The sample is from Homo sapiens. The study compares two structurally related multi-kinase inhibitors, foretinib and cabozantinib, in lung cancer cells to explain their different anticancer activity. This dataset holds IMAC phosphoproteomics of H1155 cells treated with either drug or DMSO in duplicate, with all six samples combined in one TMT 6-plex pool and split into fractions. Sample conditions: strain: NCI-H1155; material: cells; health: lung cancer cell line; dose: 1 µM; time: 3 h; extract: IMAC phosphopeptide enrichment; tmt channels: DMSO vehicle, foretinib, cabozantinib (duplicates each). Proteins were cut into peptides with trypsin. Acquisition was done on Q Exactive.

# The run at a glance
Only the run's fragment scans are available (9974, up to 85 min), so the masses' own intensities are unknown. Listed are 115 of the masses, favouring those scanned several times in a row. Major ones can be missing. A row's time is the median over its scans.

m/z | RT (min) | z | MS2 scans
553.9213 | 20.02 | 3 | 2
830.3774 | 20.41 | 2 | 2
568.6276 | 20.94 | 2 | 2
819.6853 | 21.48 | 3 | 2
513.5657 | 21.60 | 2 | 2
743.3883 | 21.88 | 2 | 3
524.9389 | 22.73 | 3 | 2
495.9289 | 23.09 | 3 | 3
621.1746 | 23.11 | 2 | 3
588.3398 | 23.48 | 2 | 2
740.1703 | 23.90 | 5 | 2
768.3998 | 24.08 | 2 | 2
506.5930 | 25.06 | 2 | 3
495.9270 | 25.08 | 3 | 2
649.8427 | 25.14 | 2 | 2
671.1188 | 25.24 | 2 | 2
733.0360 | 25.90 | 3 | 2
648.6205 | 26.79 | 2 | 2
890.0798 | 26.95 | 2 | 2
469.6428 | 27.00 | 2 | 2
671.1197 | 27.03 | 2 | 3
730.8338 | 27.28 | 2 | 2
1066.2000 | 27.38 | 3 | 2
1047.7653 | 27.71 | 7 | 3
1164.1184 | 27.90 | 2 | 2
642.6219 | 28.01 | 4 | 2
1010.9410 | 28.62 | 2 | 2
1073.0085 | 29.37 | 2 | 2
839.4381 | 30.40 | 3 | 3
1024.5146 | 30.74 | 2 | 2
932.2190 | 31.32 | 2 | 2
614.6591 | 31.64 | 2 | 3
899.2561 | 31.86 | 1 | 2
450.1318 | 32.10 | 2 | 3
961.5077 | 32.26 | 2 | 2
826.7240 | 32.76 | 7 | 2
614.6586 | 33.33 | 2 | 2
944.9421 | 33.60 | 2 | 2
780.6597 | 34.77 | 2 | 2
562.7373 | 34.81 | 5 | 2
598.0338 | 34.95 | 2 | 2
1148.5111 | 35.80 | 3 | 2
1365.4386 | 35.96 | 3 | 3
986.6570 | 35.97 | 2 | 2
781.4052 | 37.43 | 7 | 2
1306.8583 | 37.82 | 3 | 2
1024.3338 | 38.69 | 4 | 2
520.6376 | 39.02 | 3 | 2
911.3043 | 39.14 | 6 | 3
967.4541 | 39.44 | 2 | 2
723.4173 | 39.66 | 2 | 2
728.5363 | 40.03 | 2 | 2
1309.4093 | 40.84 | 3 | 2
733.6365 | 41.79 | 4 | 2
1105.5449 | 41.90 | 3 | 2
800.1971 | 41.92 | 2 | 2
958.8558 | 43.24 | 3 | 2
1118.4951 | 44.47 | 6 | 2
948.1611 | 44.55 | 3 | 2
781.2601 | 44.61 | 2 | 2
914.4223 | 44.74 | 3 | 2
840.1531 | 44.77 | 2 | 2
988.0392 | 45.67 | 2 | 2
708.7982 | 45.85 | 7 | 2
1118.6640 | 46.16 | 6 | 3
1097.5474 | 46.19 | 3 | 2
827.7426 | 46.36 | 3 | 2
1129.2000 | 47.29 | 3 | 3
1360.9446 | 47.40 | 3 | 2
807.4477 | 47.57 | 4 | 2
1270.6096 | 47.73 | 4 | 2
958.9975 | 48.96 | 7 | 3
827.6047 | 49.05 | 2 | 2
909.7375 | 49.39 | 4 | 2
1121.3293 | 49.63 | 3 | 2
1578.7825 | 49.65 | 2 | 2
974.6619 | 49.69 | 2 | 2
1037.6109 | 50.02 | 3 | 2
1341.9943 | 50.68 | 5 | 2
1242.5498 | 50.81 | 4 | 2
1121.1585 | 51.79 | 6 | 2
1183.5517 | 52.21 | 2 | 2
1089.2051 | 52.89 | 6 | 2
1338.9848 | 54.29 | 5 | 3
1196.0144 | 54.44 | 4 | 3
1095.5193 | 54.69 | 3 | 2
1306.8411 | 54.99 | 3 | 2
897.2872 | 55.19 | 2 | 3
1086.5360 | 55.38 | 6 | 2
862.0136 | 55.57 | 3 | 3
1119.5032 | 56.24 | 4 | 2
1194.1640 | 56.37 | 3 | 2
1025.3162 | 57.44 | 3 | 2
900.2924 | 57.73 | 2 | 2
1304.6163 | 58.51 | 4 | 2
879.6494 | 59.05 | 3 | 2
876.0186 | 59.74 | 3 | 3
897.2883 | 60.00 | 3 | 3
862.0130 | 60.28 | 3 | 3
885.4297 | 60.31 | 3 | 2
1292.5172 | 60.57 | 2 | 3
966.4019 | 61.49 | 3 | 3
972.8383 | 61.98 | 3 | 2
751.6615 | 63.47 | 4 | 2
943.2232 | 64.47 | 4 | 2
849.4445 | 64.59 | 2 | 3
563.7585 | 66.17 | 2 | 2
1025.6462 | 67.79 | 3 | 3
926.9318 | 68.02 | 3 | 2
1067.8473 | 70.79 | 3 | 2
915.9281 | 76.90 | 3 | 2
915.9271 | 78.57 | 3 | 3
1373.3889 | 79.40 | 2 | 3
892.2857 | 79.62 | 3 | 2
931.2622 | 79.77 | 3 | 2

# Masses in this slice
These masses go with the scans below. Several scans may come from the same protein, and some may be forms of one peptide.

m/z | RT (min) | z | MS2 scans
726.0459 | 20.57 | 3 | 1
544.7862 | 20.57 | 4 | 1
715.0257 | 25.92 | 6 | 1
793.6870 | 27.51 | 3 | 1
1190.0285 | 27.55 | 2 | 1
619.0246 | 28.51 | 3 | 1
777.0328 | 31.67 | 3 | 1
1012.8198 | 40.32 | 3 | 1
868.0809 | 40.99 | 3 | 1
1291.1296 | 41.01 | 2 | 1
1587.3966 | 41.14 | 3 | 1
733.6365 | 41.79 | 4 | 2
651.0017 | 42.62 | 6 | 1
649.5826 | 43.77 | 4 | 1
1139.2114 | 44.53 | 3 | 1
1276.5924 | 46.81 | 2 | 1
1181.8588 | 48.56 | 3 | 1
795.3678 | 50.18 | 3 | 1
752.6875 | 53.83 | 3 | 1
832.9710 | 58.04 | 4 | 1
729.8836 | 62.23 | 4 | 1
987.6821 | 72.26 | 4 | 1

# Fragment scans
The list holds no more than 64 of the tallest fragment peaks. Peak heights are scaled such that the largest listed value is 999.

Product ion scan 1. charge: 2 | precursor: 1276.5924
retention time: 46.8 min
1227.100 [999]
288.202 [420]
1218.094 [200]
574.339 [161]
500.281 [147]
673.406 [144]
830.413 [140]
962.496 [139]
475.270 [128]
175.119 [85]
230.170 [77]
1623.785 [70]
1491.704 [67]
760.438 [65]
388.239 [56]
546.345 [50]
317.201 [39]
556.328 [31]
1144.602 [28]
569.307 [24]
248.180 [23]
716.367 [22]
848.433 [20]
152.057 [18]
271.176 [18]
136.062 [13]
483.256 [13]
Suggested sequence: [+229.1629]-SASVVSSDSISTSADNFS[+79.9663]PDLR via the M+1 peak [99%]
Source protein: Phosphatidylinositol-3,5-bisphosphate 3-phosphatase MTMR2 (MTMR2, Q13614)
Explained peaks:
mz,ion
175.119,y1 +R
288.202,y2 +L
500.281,y4 +PD
317.201,b1 +[+229.1629]-S
388.239,b2 +A
475.270,b3 +S
574.339,b4 +V
673.406,b5 +V
760.438,b6 +S
962.496,b8 +SD
1623.785,b15
271.176,y2-NH3
483.256,y4-NH3
569.307,y5-H3PO4
716.367,y6-H3PO4
830.413,y7-H3PO4
1491.704,y14-H3PO4
556.328,b4-H2O
1144.602,b10-H2O
546.345,a4
1227.100,precursor-H3PO4++
230.170,cleaved tag

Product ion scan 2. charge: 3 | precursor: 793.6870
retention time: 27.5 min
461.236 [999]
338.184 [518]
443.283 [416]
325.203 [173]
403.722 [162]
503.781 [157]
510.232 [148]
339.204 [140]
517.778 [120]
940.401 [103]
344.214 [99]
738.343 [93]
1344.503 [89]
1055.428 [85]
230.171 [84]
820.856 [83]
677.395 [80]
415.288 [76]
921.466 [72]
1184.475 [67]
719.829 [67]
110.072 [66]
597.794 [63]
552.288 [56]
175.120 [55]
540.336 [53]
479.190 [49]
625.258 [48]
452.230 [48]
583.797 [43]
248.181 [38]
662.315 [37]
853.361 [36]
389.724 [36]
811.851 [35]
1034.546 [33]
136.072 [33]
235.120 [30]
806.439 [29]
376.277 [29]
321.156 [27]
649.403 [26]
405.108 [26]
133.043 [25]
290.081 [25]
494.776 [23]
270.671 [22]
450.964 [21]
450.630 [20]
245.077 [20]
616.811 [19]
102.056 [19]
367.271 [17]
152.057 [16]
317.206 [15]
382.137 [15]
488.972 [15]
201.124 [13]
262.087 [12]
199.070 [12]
Suggested sequence: [+229.1629]-NVPHEDIC[+58.0055]EDSDIDGDYR [90%]
Source protein: Importin subunit alpha-3 (KPNA4, O00629)
Explained peaks:
mz,ion
175.120,y1 +R
338.184,y2 +Y
510.232,y4 +GD
625.258,y5 +D
738.343,y6 +I
940.401,y8 +SD
1055.428,y9 +D
1184.475,y10 +E
344.214,b1 +[+229.1629]-N
443.283,b2 +V
540.336,b3 +P
677.395,b4 +H
339.204,b4++
806.439,b5 +E
403.722,b5++
921.466,b6 +D
461.236,b6++
1034.546,b7 +I
517.778,b7++
321.156,y2-NH3
452.230,b6-H2O++
415.288,a2
649.403,a4
235.120,internal PH
245.077,internal ED
382.137,internal HED
479.190,internal PHED
102.056,imm(E)
110.072,imm(H)
230.171,cleaved tag

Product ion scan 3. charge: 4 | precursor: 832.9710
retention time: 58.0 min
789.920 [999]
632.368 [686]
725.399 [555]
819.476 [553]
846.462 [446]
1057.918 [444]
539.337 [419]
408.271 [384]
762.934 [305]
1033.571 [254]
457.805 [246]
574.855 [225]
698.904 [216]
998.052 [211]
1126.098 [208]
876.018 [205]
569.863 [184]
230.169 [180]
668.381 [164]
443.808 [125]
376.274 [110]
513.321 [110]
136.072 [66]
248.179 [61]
Suggested sequence: [+229.1629]-K[+229.1629]VEVYADADEILQEEIK[+229.1629]EYK[+229.1629] [99%]
Source protein: E3 ubiquitin-protein ligase BRE1B (RNF40, O75150)
Explained peaks:
mz,ion
376.274,y1 +K[+229.1629]
539.337,y2 +Y
668.381,y3 +E
513.321,y4++ +K[+229.1629]
569.863,y5++ +I
698.904,y7++ +EE
762.934,y8++ +Q
819.476,y9++ +L
876.018,y10++ +I
998.052,y12++ +DE
1033.571,y13++ +A
408.271,b3++ +[+229.1629]-K[+229.1629]VE
457.805,b4++ +V
574.855,b6++ +YA
632.368,b7++ +D
725.399,b9++ +AD
789.920,b10++ +E
846.462,b11++ +I
230.169,cleaved tag

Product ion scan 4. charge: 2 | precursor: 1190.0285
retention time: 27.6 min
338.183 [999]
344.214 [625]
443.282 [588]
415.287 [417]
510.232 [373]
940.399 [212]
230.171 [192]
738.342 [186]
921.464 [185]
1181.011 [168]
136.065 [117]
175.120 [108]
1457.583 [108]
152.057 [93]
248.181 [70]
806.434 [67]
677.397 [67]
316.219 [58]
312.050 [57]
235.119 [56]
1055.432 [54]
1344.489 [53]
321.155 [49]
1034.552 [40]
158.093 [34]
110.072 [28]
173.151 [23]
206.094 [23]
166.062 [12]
The same neutral mass as scan 2, in a different charge state and at about the same time. The peaks in common include that scan's b6, b7, y1, y2, y4, y6, y8 and y9.
Suggested sequence: [+229.1629]-NVPHEDIC[+58.0055]EDSDIDGDYR [90%]
Source protein: Importin subunit alpha-3 (KPNA4, O00629)
Explained peaks:
mz,ion
175.120,y1 +R
338.183,y2 +Y
510.232,y4 +GD
738.342,y6 +ID
940.399,y8 +SD
1055.432,y9 +D
344.214,b1 +[+229.1629]-N
443.282,b2 +V
677.397,b4 +PH
806.434,b5 +E
921.464,b6 +D
1034.552,b7 +I
158.093,y1-NH3
321.155,y2-NH3
316.219,a1
415.287,a2
1181.011,precursor-H2O++
235.119,internal PH
110.072,imm(H)
230.171,cleaved tag

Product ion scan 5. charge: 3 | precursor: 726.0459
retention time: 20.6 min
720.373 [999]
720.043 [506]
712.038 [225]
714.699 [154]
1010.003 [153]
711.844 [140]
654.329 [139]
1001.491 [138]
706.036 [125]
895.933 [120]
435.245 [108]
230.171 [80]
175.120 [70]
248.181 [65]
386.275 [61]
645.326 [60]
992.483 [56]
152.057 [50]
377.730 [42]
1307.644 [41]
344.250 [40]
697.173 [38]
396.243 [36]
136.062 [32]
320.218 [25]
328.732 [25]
Suggested sequence: [+229.1629]-RPRDDEEEEQK[+229.1629]MR [99%]
Source protein: Beta-catenin-like protein 1 (CTNNBL1, Q8WYA6)
Explained peaks:
mz,ion
175.120,y1 +R
396.243,y4++ +QK[+229.1629]M
1307.644,y8
654.329,y8++
711.844,y9++ +D
895.933,y12++ +PRD
386.275,b1 +[+229.1629]-R
320.218,b3++ +PR
377.730,b4++ +D
435.245,b5++ +D
645.326,y8-H2O++
720.043,precursor-H2O+++
720.373,precursor-NH3+++
230.171,cleaved tag

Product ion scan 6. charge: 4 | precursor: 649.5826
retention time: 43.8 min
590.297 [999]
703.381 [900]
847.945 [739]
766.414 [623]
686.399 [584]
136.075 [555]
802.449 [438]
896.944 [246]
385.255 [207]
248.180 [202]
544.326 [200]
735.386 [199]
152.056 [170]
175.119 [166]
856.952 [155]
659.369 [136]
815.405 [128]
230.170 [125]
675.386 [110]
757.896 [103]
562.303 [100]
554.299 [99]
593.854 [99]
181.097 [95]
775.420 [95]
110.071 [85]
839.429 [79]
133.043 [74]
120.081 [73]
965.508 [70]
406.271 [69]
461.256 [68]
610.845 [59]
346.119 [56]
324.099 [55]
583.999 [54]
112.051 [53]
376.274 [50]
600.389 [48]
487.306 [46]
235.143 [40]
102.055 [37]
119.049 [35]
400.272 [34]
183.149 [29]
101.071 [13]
Suggested sequence: [+229.1629]-SSGEIVYC[+58.0055]GQVFEK[+229.1629]S[+79.9663]PLR [90%]
Source protein: Large ribosomal subunit protein eL20 (RPL18A, Q02543)
Explained peaks:
mz,ion
175.119,y1 +R
385.255,y3 +PL
735.386,y10++
461.256,b3 +[+229.1629]-SSG
590.297,b4 +E
703.381,b5 +I
802.449,b6 +V
965.508,b7 +Y
406.271,y5-H3PO4++
544.326,y7-H3PO4++
593.854,y8-H3PO4++
686.399,y10-H3PO4++
562.303,a4
675.386,a5
487.306,internal EK[+229.1629]
101.071,imm(Q)
102.055,imm(E)
120.081,imm(F)
136.075,imm(Y)
230.170,cleaved tag

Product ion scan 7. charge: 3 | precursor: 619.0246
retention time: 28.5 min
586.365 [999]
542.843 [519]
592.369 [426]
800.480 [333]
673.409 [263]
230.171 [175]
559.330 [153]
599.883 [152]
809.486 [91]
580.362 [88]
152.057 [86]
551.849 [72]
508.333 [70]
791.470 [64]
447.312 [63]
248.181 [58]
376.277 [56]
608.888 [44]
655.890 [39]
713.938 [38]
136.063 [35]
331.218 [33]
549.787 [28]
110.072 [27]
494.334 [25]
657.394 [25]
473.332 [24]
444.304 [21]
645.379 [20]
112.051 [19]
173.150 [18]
Suggested sequence: [+229.1629]-TLDVK[+229.1629]S[+79.9663]PEAK[+229.1629] [99%]
Source protein: Neurofilament heavy polypeptide (NEFH, P12036)
Explained peaks:
mz,ion
376.277,y1 +K[+229.1629]
447.312,y2 +A
673.409,y4 +PE
331.218,b1 +[+229.1629]-T
444.304,b2 +L
559.330,b3 +D
508.333,b5++ +VK[+229.1629]
599.883,y7-H3PO4++
657.394,y8-H3PO4++
713.938,y9-H3PO4++
542.843,b6-H3PO4++
655.890,b8-H3PO4++
586.365,precursor-H3PO4+++
230.171,cleaved tag

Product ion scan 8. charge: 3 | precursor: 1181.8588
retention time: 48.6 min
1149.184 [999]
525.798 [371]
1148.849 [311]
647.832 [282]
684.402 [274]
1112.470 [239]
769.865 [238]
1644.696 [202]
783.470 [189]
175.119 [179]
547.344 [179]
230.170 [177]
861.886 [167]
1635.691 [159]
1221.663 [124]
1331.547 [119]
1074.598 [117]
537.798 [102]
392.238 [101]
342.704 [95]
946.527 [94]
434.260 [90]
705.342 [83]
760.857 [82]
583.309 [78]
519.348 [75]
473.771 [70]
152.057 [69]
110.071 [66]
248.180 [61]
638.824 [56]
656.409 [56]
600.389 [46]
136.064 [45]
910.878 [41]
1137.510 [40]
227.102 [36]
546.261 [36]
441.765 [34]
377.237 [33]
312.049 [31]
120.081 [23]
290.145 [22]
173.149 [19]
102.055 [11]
Suggested sequence: [+229.1629]-FGIHVYQFPEC[+58.0055]DS[+79.9663]DEDEDFK[+229.1629]QQDR [90%]
Source protein: Septin-5 (SEPTIN5, Q99719)
Explained peaks:
mz,ion
175.119,y1 +R
290.145,y2 +D
546.261,y4 +QQ
525.798,y6++ +FK[+229.1629]
583.309,y7++ +D
647.832,y8++ +E
705.342,y9++ +D
769.865,y10++ +E
910.878,y12++ +S[+79.9663]D
377.237,b1 +[+229.1629]-F
434.260,b2 +G
547.344,b3 +I
684.402,b4 +H
342.704,b4++
783.470,b5 +V
392.238,b5++
946.527,b6 +Y
473.771,b6++
1074.598,b7 +Q
537.798,b7++
1221.663,b8 +F
638.824,y8-H2O++
760.857,y10-H2O++
861.886,y12-H3PO4++
519.348,a3
656.409,a4
1149.184,precursor-H3PO4+++
227.102,internal PE
102.055,imm(E)
110.071,imm(H)
120.081,imm(F)
230.170,cleaved tag

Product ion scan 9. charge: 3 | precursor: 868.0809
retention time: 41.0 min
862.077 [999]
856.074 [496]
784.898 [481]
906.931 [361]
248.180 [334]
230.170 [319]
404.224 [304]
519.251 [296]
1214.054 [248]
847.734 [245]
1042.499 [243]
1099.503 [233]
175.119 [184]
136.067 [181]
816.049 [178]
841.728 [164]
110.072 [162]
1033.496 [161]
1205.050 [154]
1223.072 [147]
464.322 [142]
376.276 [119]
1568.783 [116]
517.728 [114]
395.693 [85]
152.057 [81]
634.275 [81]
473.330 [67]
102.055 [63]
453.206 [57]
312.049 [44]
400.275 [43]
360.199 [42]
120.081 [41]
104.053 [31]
Suggested sequence: [+229.1629]-GLEYLYLNVHDEDRDDQTR, carrying a sodium ion in place of a proton (+21.982 Da) at an undetermined site [40%] or none of these [60%]
Source protein: Cytoplasmic dynein 1 light intermediate chain 1 (DYNC1LI1, Q9Y6G9), if the peptide is right
Explained peaks:
mz,ion
175.119,y1 +R
404.224,y3 +QT
519.251,y4 +D
634.275,y5 +D
395.693,y6++ +R
453.206,y7++ +D
517.728,y8++ +E
400.275,b2 +[+229.1629]-GL
1568.783,b11
784.898,b11++
906.931,b13++ +ED
1042.499,b15++ +RD
1033.496,b15-H2O++
862.077,precursor-H2O+++
102.055,imm(E)
110.072,imm(H)
230.170,cleaved tag

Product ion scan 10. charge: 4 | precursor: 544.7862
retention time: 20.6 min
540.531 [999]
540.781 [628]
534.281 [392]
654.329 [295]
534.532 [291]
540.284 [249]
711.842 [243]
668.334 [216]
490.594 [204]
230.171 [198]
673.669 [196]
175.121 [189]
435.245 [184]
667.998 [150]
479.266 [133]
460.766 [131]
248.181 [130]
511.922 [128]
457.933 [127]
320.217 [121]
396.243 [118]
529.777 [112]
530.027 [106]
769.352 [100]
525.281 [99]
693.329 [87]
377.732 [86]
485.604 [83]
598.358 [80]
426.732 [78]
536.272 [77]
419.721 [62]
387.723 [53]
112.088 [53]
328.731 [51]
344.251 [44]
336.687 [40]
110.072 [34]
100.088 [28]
Same neutral mass as scan 5, in a different charge state and at about the same time. Recurring here: scan 5's b3++, b4++, b5++, y1, y4++, y8++ and y9++.
Suggested sequence: [+229.1629]-RPRDDEEEEQK[+229.1629]MR [99%]
Source protein: Beta-catenin-like protein 1 (CTNNBL1, Q8WYA6)
Explained peaks:
mz,ion
175.121,y1 +R
396.243,y4++ +QK[+229.1629]M
460.766,y5++ +E
525.281,y6++ +E
654.329,y8++ +EE
711.842,y9++ +D
769.352,y10++ +D
320.217,b3++ +[+229.1629]-RPR
377.732,b4++ +D
435.245,b5++ +D
693.329,b9++
667.998,b12+++ +QK[+229.1629]M
387.723,y4-NH3++
426.732,b5-NH3++
540.284,precursor-H2O++++
540.531,precursor-NH3++++
112.088,imm(R-NH3)
230.171,cleaved tag
540.781,precursor-NH3++++ iso1
668.334,b12+++ iso1

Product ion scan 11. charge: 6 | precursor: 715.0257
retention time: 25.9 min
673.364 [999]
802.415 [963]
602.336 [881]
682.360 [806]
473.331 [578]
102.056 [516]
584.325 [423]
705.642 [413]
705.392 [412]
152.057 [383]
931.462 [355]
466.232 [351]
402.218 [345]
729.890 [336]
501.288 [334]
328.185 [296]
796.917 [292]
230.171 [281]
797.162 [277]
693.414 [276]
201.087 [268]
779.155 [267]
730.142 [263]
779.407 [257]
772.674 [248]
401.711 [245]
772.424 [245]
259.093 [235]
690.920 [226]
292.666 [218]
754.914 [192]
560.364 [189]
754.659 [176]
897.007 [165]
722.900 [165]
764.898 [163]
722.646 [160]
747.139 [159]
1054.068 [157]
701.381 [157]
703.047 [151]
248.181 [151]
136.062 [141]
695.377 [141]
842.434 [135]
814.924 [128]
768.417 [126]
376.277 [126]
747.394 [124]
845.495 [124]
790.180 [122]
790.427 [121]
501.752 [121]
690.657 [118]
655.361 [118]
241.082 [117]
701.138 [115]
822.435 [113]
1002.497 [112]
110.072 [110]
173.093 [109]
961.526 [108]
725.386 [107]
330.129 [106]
Suggested sequence: [+229.1629]-GDVTAEEAAGAS[+79.9663]PAK[+229.1629]AN[+0.9840]GQENGHVK[+229.1629]S[+79.9663]NGDLSPK[+229.1629] via the M+1 peak [45%] or [+229.1629]-GDVTAEEAAGAS[+79.9663]PAK[+229.1629]ANGQENGHVK[+229.1629]S[+79.9663]NGDLSPK[+229.1629] via the M+2 peak [40%] or none of these [15%]
A deamidated peptide is hard to tell from a heavier isotope of the unmodified one.
Source protein: MARCKS-related protein (MARCKSL1, P49006)
Explained peaks, assuming the first:
mz,ion
376.277,y1 +K[+229.1629]
473.331,y2 +P
560.364,y3 +S
845.495,y6 +GDL
402.218,b2 +[+229.1629]-GD
501.288,b3 +V
602.336,b4 +T
802.415,b6 +AE
931.462,b7 +E
1002.497,b8 +A
693.414,y9-H3PO4++
897.007,y13-H3PO4++
961.526,y14-H3PO4++
1054.068,y16-H3PO4++
584.325,b4-H2O
655.361,b5-H2O
330.129,internal AEE
102.056,imm(E)
110.072,imm(H)
230.171,cleaved tag

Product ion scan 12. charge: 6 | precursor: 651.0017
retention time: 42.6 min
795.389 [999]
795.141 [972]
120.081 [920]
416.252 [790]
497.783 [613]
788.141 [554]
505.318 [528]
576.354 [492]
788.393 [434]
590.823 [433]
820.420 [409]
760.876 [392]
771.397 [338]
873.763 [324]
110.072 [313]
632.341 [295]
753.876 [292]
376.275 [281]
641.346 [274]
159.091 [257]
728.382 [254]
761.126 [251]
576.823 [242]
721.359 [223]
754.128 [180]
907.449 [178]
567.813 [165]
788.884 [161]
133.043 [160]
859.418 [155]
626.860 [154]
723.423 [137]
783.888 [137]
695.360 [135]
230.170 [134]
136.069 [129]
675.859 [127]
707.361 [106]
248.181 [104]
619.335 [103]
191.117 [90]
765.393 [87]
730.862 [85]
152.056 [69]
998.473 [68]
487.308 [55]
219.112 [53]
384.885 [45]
Suggested sequence: [+229.1629]-EK[+229.1629]DYWTC[+58.0055]FEVNEREEAERPLHFAEK[+229.1629] [90%]
Source protein: Arf-GAP with Rho-GAP domain, ANK repeat and PH domain-containing protein 1 (ARAP1, Q96P48)
Explained peaks:
mz,ion
376.275,y1 +K[+229.1629]
505.318,y2 +E
576.354,y3 +A
723.423,y4 +F
695.360,y15+++
728.382,y16+++ +V
771.397,y17+++ +E
820.420,y18+++ +F
416.252,b3++ +[+229.1629]-EK[+229.1629]D
497.783,b4++ +Y
590.823,b5++ +W
641.346,b6++ +T
795.389,b8++ +C[+58.0055]F
487.308,y2-H2O
632.341,b6-H2O++
191.117,internal FA-CO
219.112,internal FA
110.072,imm(H)
120.081,imm(F)
159.091,imm(W)
230.170,cleaved tag

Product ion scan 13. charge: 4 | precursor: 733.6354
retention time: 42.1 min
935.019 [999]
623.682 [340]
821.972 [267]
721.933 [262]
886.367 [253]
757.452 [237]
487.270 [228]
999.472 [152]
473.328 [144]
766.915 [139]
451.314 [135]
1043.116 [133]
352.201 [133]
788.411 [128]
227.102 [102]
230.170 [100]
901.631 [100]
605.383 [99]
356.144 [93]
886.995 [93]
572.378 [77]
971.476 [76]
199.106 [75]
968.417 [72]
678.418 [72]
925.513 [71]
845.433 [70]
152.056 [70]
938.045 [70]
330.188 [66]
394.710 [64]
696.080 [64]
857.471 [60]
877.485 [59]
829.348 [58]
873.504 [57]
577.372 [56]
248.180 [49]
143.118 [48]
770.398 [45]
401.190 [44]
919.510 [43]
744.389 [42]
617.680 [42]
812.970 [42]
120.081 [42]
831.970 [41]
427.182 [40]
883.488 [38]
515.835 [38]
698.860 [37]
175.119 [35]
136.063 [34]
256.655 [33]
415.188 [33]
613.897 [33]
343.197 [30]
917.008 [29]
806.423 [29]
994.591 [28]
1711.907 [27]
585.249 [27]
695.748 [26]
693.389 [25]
Suggested sequence: [+229.1629]-STS[+79.9663]PFGIPEEASEM[+15.9949]LEAK[+229.1629]PK[+229.1629] [70%] or [+229.1629]-S[+79.9663]TSPFGIPEEASEM[+15.9949]LEAK[+229.1629]PK[+229.1629] [10%] or [+229.1629]-ST[+79.9663]SPFGIPEEASEM[+15.9949]LEAK[+229.1629]PK[+229.1629] [10%]
The fragments leave the site open.
Source protein: G-protein coupled receptor-associated sorting protein 2 (GPRASP2, Q96D09)
Explained peaks, assuming the first:
mz,ion
473.328,y2 +PK[+229.1629]
451.314,y4++ +AK[+229.1629]
515.835,y5++ +E
572.378,y6++ +L
585.249,b3 +[+229.1629]-STS[+79.9663]
999.472,b7
487.270,b3-H3PO4
788.411,b6-H3PO4
971.476,a7
120.081,imm(F)
230.170,cleaved tag

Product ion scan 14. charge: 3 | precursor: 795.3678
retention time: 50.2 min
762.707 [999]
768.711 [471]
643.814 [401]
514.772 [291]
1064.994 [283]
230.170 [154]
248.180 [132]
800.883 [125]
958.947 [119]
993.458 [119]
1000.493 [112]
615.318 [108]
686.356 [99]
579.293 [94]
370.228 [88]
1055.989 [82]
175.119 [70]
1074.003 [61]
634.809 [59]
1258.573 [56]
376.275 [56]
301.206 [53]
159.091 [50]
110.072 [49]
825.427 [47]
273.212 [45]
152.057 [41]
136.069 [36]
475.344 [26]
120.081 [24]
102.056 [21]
Suggested sequence: [+229.1629]-AS[+79.9663]WESLDEEWRAPQAGSR [85%] or none of these [15%]
Source protein: Cdc42 effector protein 1 (CDC42EP1, Q00587)
Explained peaks:
mz,ion
175.119,y1 +R
615.318,y6
686.356,y7 +A
514.772,y9++ +WR
579.293,y10++ +E
643.814,y11++ +E
958.947,y16++
301.206,b1 +[+229.1629]-A
825.427,y8-NH3
634.809,y11-H2O++
993.458,y17-H3PO4++
370.228,b2-H3PO4
1000.493,b7-H3PO4
1258.573,b9-H3PO4
800.883,b11-H3PO4++
273.212,a1
762.707,precursor-H3PO4+++
102.056,imm(E)
159.091,imm(W)
230.170,cleaved tag

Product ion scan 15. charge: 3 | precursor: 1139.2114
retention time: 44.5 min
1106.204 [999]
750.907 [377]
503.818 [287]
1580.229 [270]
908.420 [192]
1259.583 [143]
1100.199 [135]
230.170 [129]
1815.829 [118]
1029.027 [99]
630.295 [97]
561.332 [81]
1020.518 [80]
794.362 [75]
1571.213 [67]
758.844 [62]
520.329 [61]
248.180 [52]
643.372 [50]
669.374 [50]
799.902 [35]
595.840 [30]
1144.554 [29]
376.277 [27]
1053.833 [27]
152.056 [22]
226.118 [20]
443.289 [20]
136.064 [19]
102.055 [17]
Suggested sequence: [+229.1629]-GRAEGEWEDQEALDYFS[+79.9663]DK[+229.1629]ESGK[+229.1629] via the M+2 peak [99%]
Source protein: Bcl-2-associated transcription factor 1 (BCLAF1, Q9NYF8)
Explained peaks:
mz,ion
376.277,y1 +K[+229.1629]
520.329,y3 +SG
503.818,y5++ +K[+229.1629]E
561.332,y6++ +D
799.902,y9++ +YFS[+79.9663]
443.289,b2 +[+229.1629]-GR
643.372,b4 +AE
1144.554,b8
1259.583,b9 +D
630.295,b9++
758.844,b11++ +QE
794.362,b12++ +A
1815.829,b14 +LD
908.420,b14++
595.840,y7-H3PO4++
669.374,y8-H3PO4++
750.907,y9-H3PO4++
1029.027,y14-H3PO4++
102.055,imm(E)
230.170,cleaved tag

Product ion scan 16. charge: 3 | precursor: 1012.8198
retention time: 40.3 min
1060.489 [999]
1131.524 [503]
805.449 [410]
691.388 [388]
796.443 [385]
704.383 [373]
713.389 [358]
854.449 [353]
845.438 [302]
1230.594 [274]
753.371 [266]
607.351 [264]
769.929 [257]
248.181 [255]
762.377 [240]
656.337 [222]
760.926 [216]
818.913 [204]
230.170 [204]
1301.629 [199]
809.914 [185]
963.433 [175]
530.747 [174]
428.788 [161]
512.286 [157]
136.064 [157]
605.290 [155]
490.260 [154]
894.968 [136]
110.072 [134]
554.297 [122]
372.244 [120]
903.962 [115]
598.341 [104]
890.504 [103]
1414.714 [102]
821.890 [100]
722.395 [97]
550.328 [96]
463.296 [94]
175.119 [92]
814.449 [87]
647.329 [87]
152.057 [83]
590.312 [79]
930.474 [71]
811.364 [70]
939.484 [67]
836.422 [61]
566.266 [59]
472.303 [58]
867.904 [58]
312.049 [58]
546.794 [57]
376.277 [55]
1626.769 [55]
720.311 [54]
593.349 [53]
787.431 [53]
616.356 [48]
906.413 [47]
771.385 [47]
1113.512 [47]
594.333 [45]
Suggested sequence: [+229.1629]-S[+79.9663]K[+229.1629]SISSS[+79.9663]NPDLAVAPGSVDDEVSR via the M+1 peak [30%] or [+229.1629]-S[+79.9663]K[+229.1629]SIS[+79.9663]SSNPDLAVAPGSVDDEVSR via the M+1 peak [25%] or [+229.1629]-S[+79.9663]K[+229.1629]SISS[+79.9663]SNPDLAVAPGSVDDEVSR via the M+1 peak [20%] or [+229.1629]-SK[+229.1629]S[+79.9663]ISSS[+79.9663]NPDLAVAPGSVDDEVSR via the M+1 peak [10%] or none of these [15%]
The fragments leave the site open.
Source protein: Dedicator of cytokinesis protein 6 (DOCK6, Q96HP0)
Explained peaks, assuming the first:
mz,ion
175.119,y1 +R
490.260,y4 +EVS
605.290,y5 +D
720.311,y6 +D
906.413,y8 +SV
963.433,y9 +G
1060.489,y10 +P
530.747,y10++
1131.524,y11 +A
566.266,y11++
1230.594,y12 +V
1301.629,y13 +A
1414.714,y14 +L
811.364,b10++
867.904,b11++ +L
1113.512,y11-H2O
372.244,b3-H3PO4++
428.788,b4-H3PO4++
472.303,b5-H3PO4++
512.286,b5-H2O++
656.337,b8-H3PO4++
762.377,b10-H3PO4++
818.913,b11-H3PO4++
939.484,b14-H3PO4++
230.170,cleaved tag

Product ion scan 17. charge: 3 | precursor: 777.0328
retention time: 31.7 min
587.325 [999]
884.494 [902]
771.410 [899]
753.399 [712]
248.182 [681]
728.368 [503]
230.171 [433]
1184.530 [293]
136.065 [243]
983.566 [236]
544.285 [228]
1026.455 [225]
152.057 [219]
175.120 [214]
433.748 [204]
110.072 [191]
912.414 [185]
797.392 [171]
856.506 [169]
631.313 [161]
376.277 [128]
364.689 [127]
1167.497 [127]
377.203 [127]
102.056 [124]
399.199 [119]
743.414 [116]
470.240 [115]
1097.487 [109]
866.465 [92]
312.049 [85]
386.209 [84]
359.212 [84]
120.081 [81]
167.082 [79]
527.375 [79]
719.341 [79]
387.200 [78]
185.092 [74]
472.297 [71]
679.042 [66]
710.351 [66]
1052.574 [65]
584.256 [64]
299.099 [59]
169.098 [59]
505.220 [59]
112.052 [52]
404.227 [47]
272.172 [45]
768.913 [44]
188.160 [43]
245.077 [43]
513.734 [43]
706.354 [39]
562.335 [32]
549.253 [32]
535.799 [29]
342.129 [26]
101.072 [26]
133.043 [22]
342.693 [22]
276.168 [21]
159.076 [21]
Suggested sequence: [+229.1629]-ELDPSLVSANDS[+79.9663]PSGM[+15.9949]QTR [80%] or [+229.1629]-ELDPSLVSANDSPS[+79.9663]GM[+15.9949]QTR [15%]
The fragments leave the site open.
Source protein: Telomere-associated protein RIF1 (RIF1, Q5UIP0)
Explained peaks, assuming the first:
mz,ion
175.120,y1 +R
276.168,y2 +T
404.227,y3 +Q
359.212,b1 +[+229.1629]-E
472.297,b2 +L
587.325,b3 +D
771.410,b5 +PS
884.494,b6 +L
983.566,b7 +V
387.200,y3-NH3
544.285,y5-CH4SO
631.313,y6-CH4SO
728.368,y7-CH4SO
753.399,b5-H2O
743.414,a5
159.076,internal SA
167.082,internal PS-H2O
185.092,internal PS
101.072,imm(Q)
102.056,imm(E)
230.171,cleaved tag

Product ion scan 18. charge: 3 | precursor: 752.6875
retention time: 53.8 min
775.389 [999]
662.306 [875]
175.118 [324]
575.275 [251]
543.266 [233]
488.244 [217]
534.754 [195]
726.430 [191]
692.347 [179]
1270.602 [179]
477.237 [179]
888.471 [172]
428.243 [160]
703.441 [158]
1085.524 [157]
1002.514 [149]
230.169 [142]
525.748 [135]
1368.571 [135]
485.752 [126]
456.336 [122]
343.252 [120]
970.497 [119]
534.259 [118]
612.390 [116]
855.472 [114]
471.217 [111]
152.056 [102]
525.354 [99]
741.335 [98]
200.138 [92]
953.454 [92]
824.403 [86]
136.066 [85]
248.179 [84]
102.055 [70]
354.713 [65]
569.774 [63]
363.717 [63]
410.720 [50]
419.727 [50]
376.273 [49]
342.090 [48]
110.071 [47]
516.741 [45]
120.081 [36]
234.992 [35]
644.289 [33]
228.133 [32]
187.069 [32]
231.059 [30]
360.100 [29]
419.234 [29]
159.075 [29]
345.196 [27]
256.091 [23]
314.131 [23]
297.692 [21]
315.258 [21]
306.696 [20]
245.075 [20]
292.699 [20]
Suggested sequence: [+229.1629]-LLS[+79.9663]SNEDDANILSSPTDR [80%] or [+229.1629]-LLSS[+79.9663]NEDDANILSSPTDR [15%]
The fragments leave the site open.
Source protein: Mediator of RNA polymerase II transcription subunit 24 (MED24, O75448)
Explained peaks, assuming the first:
mz,ion
175.118,y1 +R
488.244,y4 +PTD
575.275,y5 +S
662.306,y6 +S
775.389,y7 +L
888.471,y8 +I
1002.514,y9 +N
343.252,b1 +[+229.1629]-L
456.336,b2 +L
824.403,b5 +S[+79.9663]SN
953.454,b6 +E
1368.571,b10
471.217,y4-NH3
525.354,b3-H3PO4
612.390,b4-H3PO4
692.347,b4-H2O
726.430,b5-H3PO4
855.472,b6-H3PO4
970.497,b7-H3PO4
1085.524,b8-H3PO4
1270.602,b10-H3PO4
315.258,a1
159.075,internal DA-CO
187.069,internal DA
200.138,internal NI-CO
228.133,internal NI
231.059,internal DD
245.075,internal ED
314.131,internal PTD
342.090,internal EDD-H2O
360.100,internal EDD
102.055,imm(E)
230.169,cleaved tag

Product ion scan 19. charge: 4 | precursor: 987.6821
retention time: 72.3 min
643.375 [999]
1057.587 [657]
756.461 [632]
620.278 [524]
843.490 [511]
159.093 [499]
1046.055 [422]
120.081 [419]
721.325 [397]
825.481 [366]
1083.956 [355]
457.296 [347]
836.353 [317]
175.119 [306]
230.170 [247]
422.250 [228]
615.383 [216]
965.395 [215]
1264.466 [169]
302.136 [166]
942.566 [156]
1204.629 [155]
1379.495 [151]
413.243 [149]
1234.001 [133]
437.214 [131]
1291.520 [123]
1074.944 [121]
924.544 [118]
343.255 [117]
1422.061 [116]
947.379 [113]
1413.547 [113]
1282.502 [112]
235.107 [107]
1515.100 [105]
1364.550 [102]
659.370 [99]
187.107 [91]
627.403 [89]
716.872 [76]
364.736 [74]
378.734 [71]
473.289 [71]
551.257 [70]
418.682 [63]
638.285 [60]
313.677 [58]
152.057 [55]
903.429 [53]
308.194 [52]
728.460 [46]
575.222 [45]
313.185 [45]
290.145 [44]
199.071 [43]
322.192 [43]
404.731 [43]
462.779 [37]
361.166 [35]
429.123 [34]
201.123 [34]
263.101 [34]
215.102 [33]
Suggested sequence: [+229.1629]-LNWLSVDFNNWK[+229.1629]DWEDDSDEDM[+15.9949]S[+79.9663]NFDR via the M+1 peak [65%] or [+229.1629]-LNWLSVDFNNWK[+229.1629]DWEDDS[+79.9663]DEDM[+15.9949]SNFDR via the M+1 peak [30%]
The fragments leave the site open.
Source protein: Prostaglandin E synthase 3 (PTGES3, Q15185)
Explained peaks, assuming the first:
mz,ion
175.119,y1 +R
290.145,y2 +D
437.214,y3 +F
551.257,y4 +N
343.255,b1 +[+229.1629]-L
457.296,b2 +N
643.375,b3 +W
756.461,b4 +L
843.490,b5 +S
942.566,b6 +V
1057.587,b7 +D
1046.055,b13++
620.278,y5-H3PO4
825.481,b5-H2O
924.544,b6-H2O
615.383,a3
187.107,internal SV
201.123,internal LS
215.102,internal VD
235.107,internal DF-CO
263.101,internal DF
302.136,internal SVD
473.289,internal K[+229.1629]D
659.370,internal WK[+229.1629]D
120.081,imm(F)
159.093,imm(W)
230.170,cleaved tag

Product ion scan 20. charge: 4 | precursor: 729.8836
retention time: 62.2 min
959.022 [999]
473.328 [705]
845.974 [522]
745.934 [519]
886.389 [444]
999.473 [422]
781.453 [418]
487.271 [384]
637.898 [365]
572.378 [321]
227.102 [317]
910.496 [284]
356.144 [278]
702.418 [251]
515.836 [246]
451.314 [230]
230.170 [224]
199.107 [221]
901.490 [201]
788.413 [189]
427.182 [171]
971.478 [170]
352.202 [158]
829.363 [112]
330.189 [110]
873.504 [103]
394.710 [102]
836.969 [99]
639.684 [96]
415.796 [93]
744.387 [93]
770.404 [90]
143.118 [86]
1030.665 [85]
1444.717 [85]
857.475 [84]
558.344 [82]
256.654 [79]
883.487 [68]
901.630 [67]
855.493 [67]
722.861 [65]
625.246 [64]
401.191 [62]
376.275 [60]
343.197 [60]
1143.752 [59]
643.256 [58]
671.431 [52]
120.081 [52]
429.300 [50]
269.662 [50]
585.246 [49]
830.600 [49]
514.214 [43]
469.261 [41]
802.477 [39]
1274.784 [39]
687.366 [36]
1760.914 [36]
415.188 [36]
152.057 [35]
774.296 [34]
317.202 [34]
Suggested sequence: [+229.1629]-STS[+79.9663]PFGIPEEASEMLEAK[+229.1629]PK[+229.1629] via the M+1 peak [85%] or [+229.1629]-ST[+79.9663]SPFGIPEEASEMLEAK[+229.1629]PK[+229.1629] via the M+1 peak [15%]
The fragments leave the site open.
Source protein: G-protein coupled receptor-associated sorting protein 2 (GPRASP2, Q96D09)
Explained peaks, assuming the first:
mz,ion
376.275,y1 +K[+229.1629]
473.328,y2 +P
415.796,y3++ +K[+229.1629]
901.630,y4 +A
451.314,y4++
1030.665,y5 +E
515.836,y5++
1143.752,y6 +L
572.378,y6++
1274.784,y7 +M
637.898,y7++
702.418,y8++ +E
745.934,y9++ +S
781.453,y10++ +A
845.974,y11++ +E
910.496,y12++ +E
959.022,y13++ +P
639.684,y13+++
317.202,b1 +[+229.1629]-S
585.246,b3 +TS[+79.9663]
829.363,b5 +PF
886.389,b6 +G
999.473,b7 +I
836.969,y11-H2O++
487.271,b3-H3PO4
788.413,b6-H3PO4
901.490,b7-H3PO4
971.478,a7
199.107,internal PE-CO
227.102,internal PE
356.144,internal PEE
427.182,internal PEEA
429.300,internal AK[+229.1629]
514.214,internal PEEAS
558.344,internal EAK[+229.1629]
643.256,internal PEEASE
671.431,internal LEAK[+229.1629]
120.081,imm(F)
230.170,cleaved tag

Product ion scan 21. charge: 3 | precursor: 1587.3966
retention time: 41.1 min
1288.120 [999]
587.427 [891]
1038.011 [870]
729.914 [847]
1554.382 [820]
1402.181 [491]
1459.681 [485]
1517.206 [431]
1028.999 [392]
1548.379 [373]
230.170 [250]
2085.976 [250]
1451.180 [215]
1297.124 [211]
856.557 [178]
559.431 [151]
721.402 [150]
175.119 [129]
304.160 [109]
Suggested sequence: [+229.1629]-K[+229.1629]PATPAEDDEDDDIDLFGS[+79.9663]DNEEEDK[+229.1629]EAAQLREER via the M+1 peak [55%] or none of these [45%]
Source protein: Elongation factor 1-delta (EEF1D, P29692), if the peptide is right
Explained peaks:
mz,ion
175.119,y1 +R
304.160,y2 +E
729.914,y10++
1038.011,y15++
587.427,b1 +[+229.1629]-K[+229.1629]
856.557,b4 +PAT
2085.976,b15
721.402,y10-NH3++
1028.999,y15-H2O++
559.431,a1
230.170,cleaved tag

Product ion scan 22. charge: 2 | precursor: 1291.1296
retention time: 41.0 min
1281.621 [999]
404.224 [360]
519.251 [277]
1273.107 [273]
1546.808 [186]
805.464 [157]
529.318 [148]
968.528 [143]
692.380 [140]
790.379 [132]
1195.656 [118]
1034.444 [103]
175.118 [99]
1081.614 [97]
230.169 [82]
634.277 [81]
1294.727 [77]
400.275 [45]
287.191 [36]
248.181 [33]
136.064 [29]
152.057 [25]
Suggested sequence: [+229.1629]-GLEYLYLNVHDEDRDDQTR via the M+1 peak [99%]
Source protein: Cytoplasmic dynein 1 light intermediate chain 1 (DYNC1LI1, Q9Y6G9)
Explained peaks:
mz,ion
175.118,y1 +R
404.224,y3 +QT
519.251,y4 +D
634.277,y5 +D
790.379,y6 +R
1034.444,y8 +ED
287.191,b1 +[+229.1629]-G
400.275,b2 +L
529.318,b3 +E
692.380,b4 +Y
805.464,b5 +L
968.528,b6 +Y
1081.614,b7 +L
1195.656,b8 +N
1294.727,b9 +V
1546.808,b11 +HD
1281.621,precursor-H2O++
230.169,cleaved tag

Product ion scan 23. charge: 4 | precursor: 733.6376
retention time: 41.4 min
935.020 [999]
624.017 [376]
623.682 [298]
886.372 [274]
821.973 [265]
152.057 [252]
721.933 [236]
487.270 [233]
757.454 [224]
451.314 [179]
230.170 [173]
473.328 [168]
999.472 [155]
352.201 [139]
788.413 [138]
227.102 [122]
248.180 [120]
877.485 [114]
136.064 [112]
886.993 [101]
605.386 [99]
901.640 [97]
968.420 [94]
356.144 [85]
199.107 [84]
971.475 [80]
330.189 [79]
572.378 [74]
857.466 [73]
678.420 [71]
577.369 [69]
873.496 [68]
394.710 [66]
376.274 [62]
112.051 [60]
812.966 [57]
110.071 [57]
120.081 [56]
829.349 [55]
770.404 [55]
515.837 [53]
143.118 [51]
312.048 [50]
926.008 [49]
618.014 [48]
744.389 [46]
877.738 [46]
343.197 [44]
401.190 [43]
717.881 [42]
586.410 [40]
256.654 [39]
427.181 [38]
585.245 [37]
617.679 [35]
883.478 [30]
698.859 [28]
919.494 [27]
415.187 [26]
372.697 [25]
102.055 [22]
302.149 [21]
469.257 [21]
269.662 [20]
Suggested sequence: [+229.1629]-STS[+79.9663]PFGIPEEASEM[+15.9949]LEAK[+229.1629]PK[+229.1629] [70%] or [+229.1629]-ST[+79.9663]SPFGIPEEASEM[+15.9949]LEAK[+229.1629]PK[+229.1629] [10%] or [+229.1629]-S[+79.9663]TSPFGIPEEASEM[+15.9949]LEAK[+229.1629]PK[+229.1629] [10%]
The fragments leave the site open.
Source protein: G-protein coupled receptor-associated sorting protein 2 (GPRASP2, Q96D09)
Explained peaks, assuming the first:
mz,ion
376.274,y1 +K[+229.1629]
473.328,y2 +P
451.314,y4++ +AK[+229.1629]
515.837,y5++ +E
572.378,y6++ +L
585.245,b3 +[+229.1629]-STS[+79.9663]
999.472,b7
487.270,b3-H3PO4
788.413,b6-H3PO4
971.475,a7
102.055,imm(E)
120.081,imm(F)
230.170,cleaved tag

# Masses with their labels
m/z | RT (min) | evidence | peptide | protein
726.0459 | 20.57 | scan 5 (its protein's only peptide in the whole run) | [+229.1629]-RPRDDEEEEQK[+229.1629]MR | CTNNBL1 (rests on one peptide)
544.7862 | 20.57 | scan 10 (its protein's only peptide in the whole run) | [+229.1629]-RPRDDEEEEQK[+229.1629]MR | CTNNBL1 (rests on one peptide)
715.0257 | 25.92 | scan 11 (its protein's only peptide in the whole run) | [+229.1629]-GDVTAEEAAGAS[+79.9663]PAK[+229.1629]AN[+0.9840]GQENGHVK[+229.1629]S[+79.9663]NGDLSPK[+229.1629] via the M+1 peak (uncertain) | MARCKSL1 (rests on one peptide)
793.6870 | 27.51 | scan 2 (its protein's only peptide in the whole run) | [+229.1629]-NVPHEDIC[+58.0055]EDSDIDGDYR | KPNA4 (rests on one peptide)
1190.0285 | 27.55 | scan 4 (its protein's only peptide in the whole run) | [+229.1629]-NVPHEDIC[+58.0055]EDSDIDGDYR | KPNA4 (rests on one peptide)
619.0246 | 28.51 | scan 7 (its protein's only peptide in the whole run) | [+229.1629]-TLDVK[+229.1629]S[+79.9663]PEAK[+229.1629] | NEFH (rests on one peptide)
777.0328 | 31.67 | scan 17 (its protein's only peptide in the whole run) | [+229.1629]-ELDPSLVSANDS[+79.9663]PSGM[+15.9949]QTR (site uncertain) | RIF1 (rests on one peptide)
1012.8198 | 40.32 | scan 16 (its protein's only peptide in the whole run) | [+229.1629]-S[+79.9663]K[+229.1629]SISSS[+79.9663]NPDLAVAPGSVDDEVSR via the M+1 peak (site uncertain) | DOCK6 (rests on one peptide)
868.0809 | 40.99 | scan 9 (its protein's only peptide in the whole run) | [+229.1629]-GLEYLYLNVHDEDRDDQTR, carrying a sodium ion in place of a proton (+21.982 Da) at an undetermined site (only a guess) | DYNC1LI1, if the peptide is right (rests on one peptide)
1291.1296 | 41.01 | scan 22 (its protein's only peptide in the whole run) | [+229.1629]-GLEYLYLNVHDEDRDDQTR via the M+1 peak | DYNC1LI1 (rests on one peptide)
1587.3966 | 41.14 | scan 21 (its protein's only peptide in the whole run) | [+229.1629]-K[+229.1629]PATPAEDDEDDDIDLFGS[+79.9663]DNEEEDK[+229.1629]EAAQLREER via the M+1 peak (uncertain) | EEF1D, if the peptide is right (rests on one peptide)
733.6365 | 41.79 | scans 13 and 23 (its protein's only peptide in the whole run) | [+229.1629]-STS[+79.9663]PFGIPEEASEM[+15.9949]LEAK[+229.1629]PK[+229.1629] (site uncertain) | GPRASP2 (rests on one peptide)
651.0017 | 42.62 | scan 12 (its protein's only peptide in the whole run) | [+229.1629]-EK[+229.1629]DYWTC[+58.0055]FEVNEREEAERPLHFAEK[+229.1629] | ARAP1 (rests on one peptide)
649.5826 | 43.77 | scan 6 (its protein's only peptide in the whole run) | [+229.1629]-SSGEIVYC[+58.0055]GQVFEK[+229.1629]S[+79.9663]PLR | RPL18A (rests on one peptide)
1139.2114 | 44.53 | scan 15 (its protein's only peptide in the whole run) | [+229.1629]-GRAEGEWEDQEALDYFS[+79.9663]DK[+229.1629]ESGK[+229.1629] via the M+2 peak | BCLAF1 (rests on one peptide)
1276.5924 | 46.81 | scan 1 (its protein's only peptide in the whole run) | [+229.1629]-SASVVSSDSISTSADNFS[+79.9663]PDLR via the M+1 peak | MTMR2 (rests on one peptide)
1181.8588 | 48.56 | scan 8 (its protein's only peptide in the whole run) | [+229.1629]-FGIHVYQFPEC[+58.0055]DS[+79.9663]DEDEDFK[+229.1629]QQDR | SEPTIN5 (rests on one peptide)
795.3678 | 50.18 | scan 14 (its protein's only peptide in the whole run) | [+229.1629]-AS[+79.9663]WESLDEEWRAPQAGSR | CDC42EP1 (rests on one peptide)
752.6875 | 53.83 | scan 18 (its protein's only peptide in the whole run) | [+229.1629]-LLS[+79.9663]SNEDDANILSSPTDR (site uncertain) | MED24 (rests on one peptide)
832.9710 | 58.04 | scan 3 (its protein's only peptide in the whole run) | [+229.1629]-K[+229.1629]VEVYADADEILQEEIK[+229.1629]EYK[+229.1629] | RNF40 (rests on one peptide)
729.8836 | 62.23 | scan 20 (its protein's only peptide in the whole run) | [+229.1629]-STS[+79.9663]PFGIPEEASEMLEAK[+229.1629]PK[+229.1629] via the M+1 peak (site uncertain) | GPRASP2 (rests on one peptide)
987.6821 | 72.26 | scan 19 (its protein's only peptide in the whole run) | [+229.1629]-LNWLSVDFNNWK[+229.1629]DWEDDSDEDM[+15.9949]S[+79.9663]NFDR via the M+1 peak (site uncertain) | PTGES3 (rests on one peptide)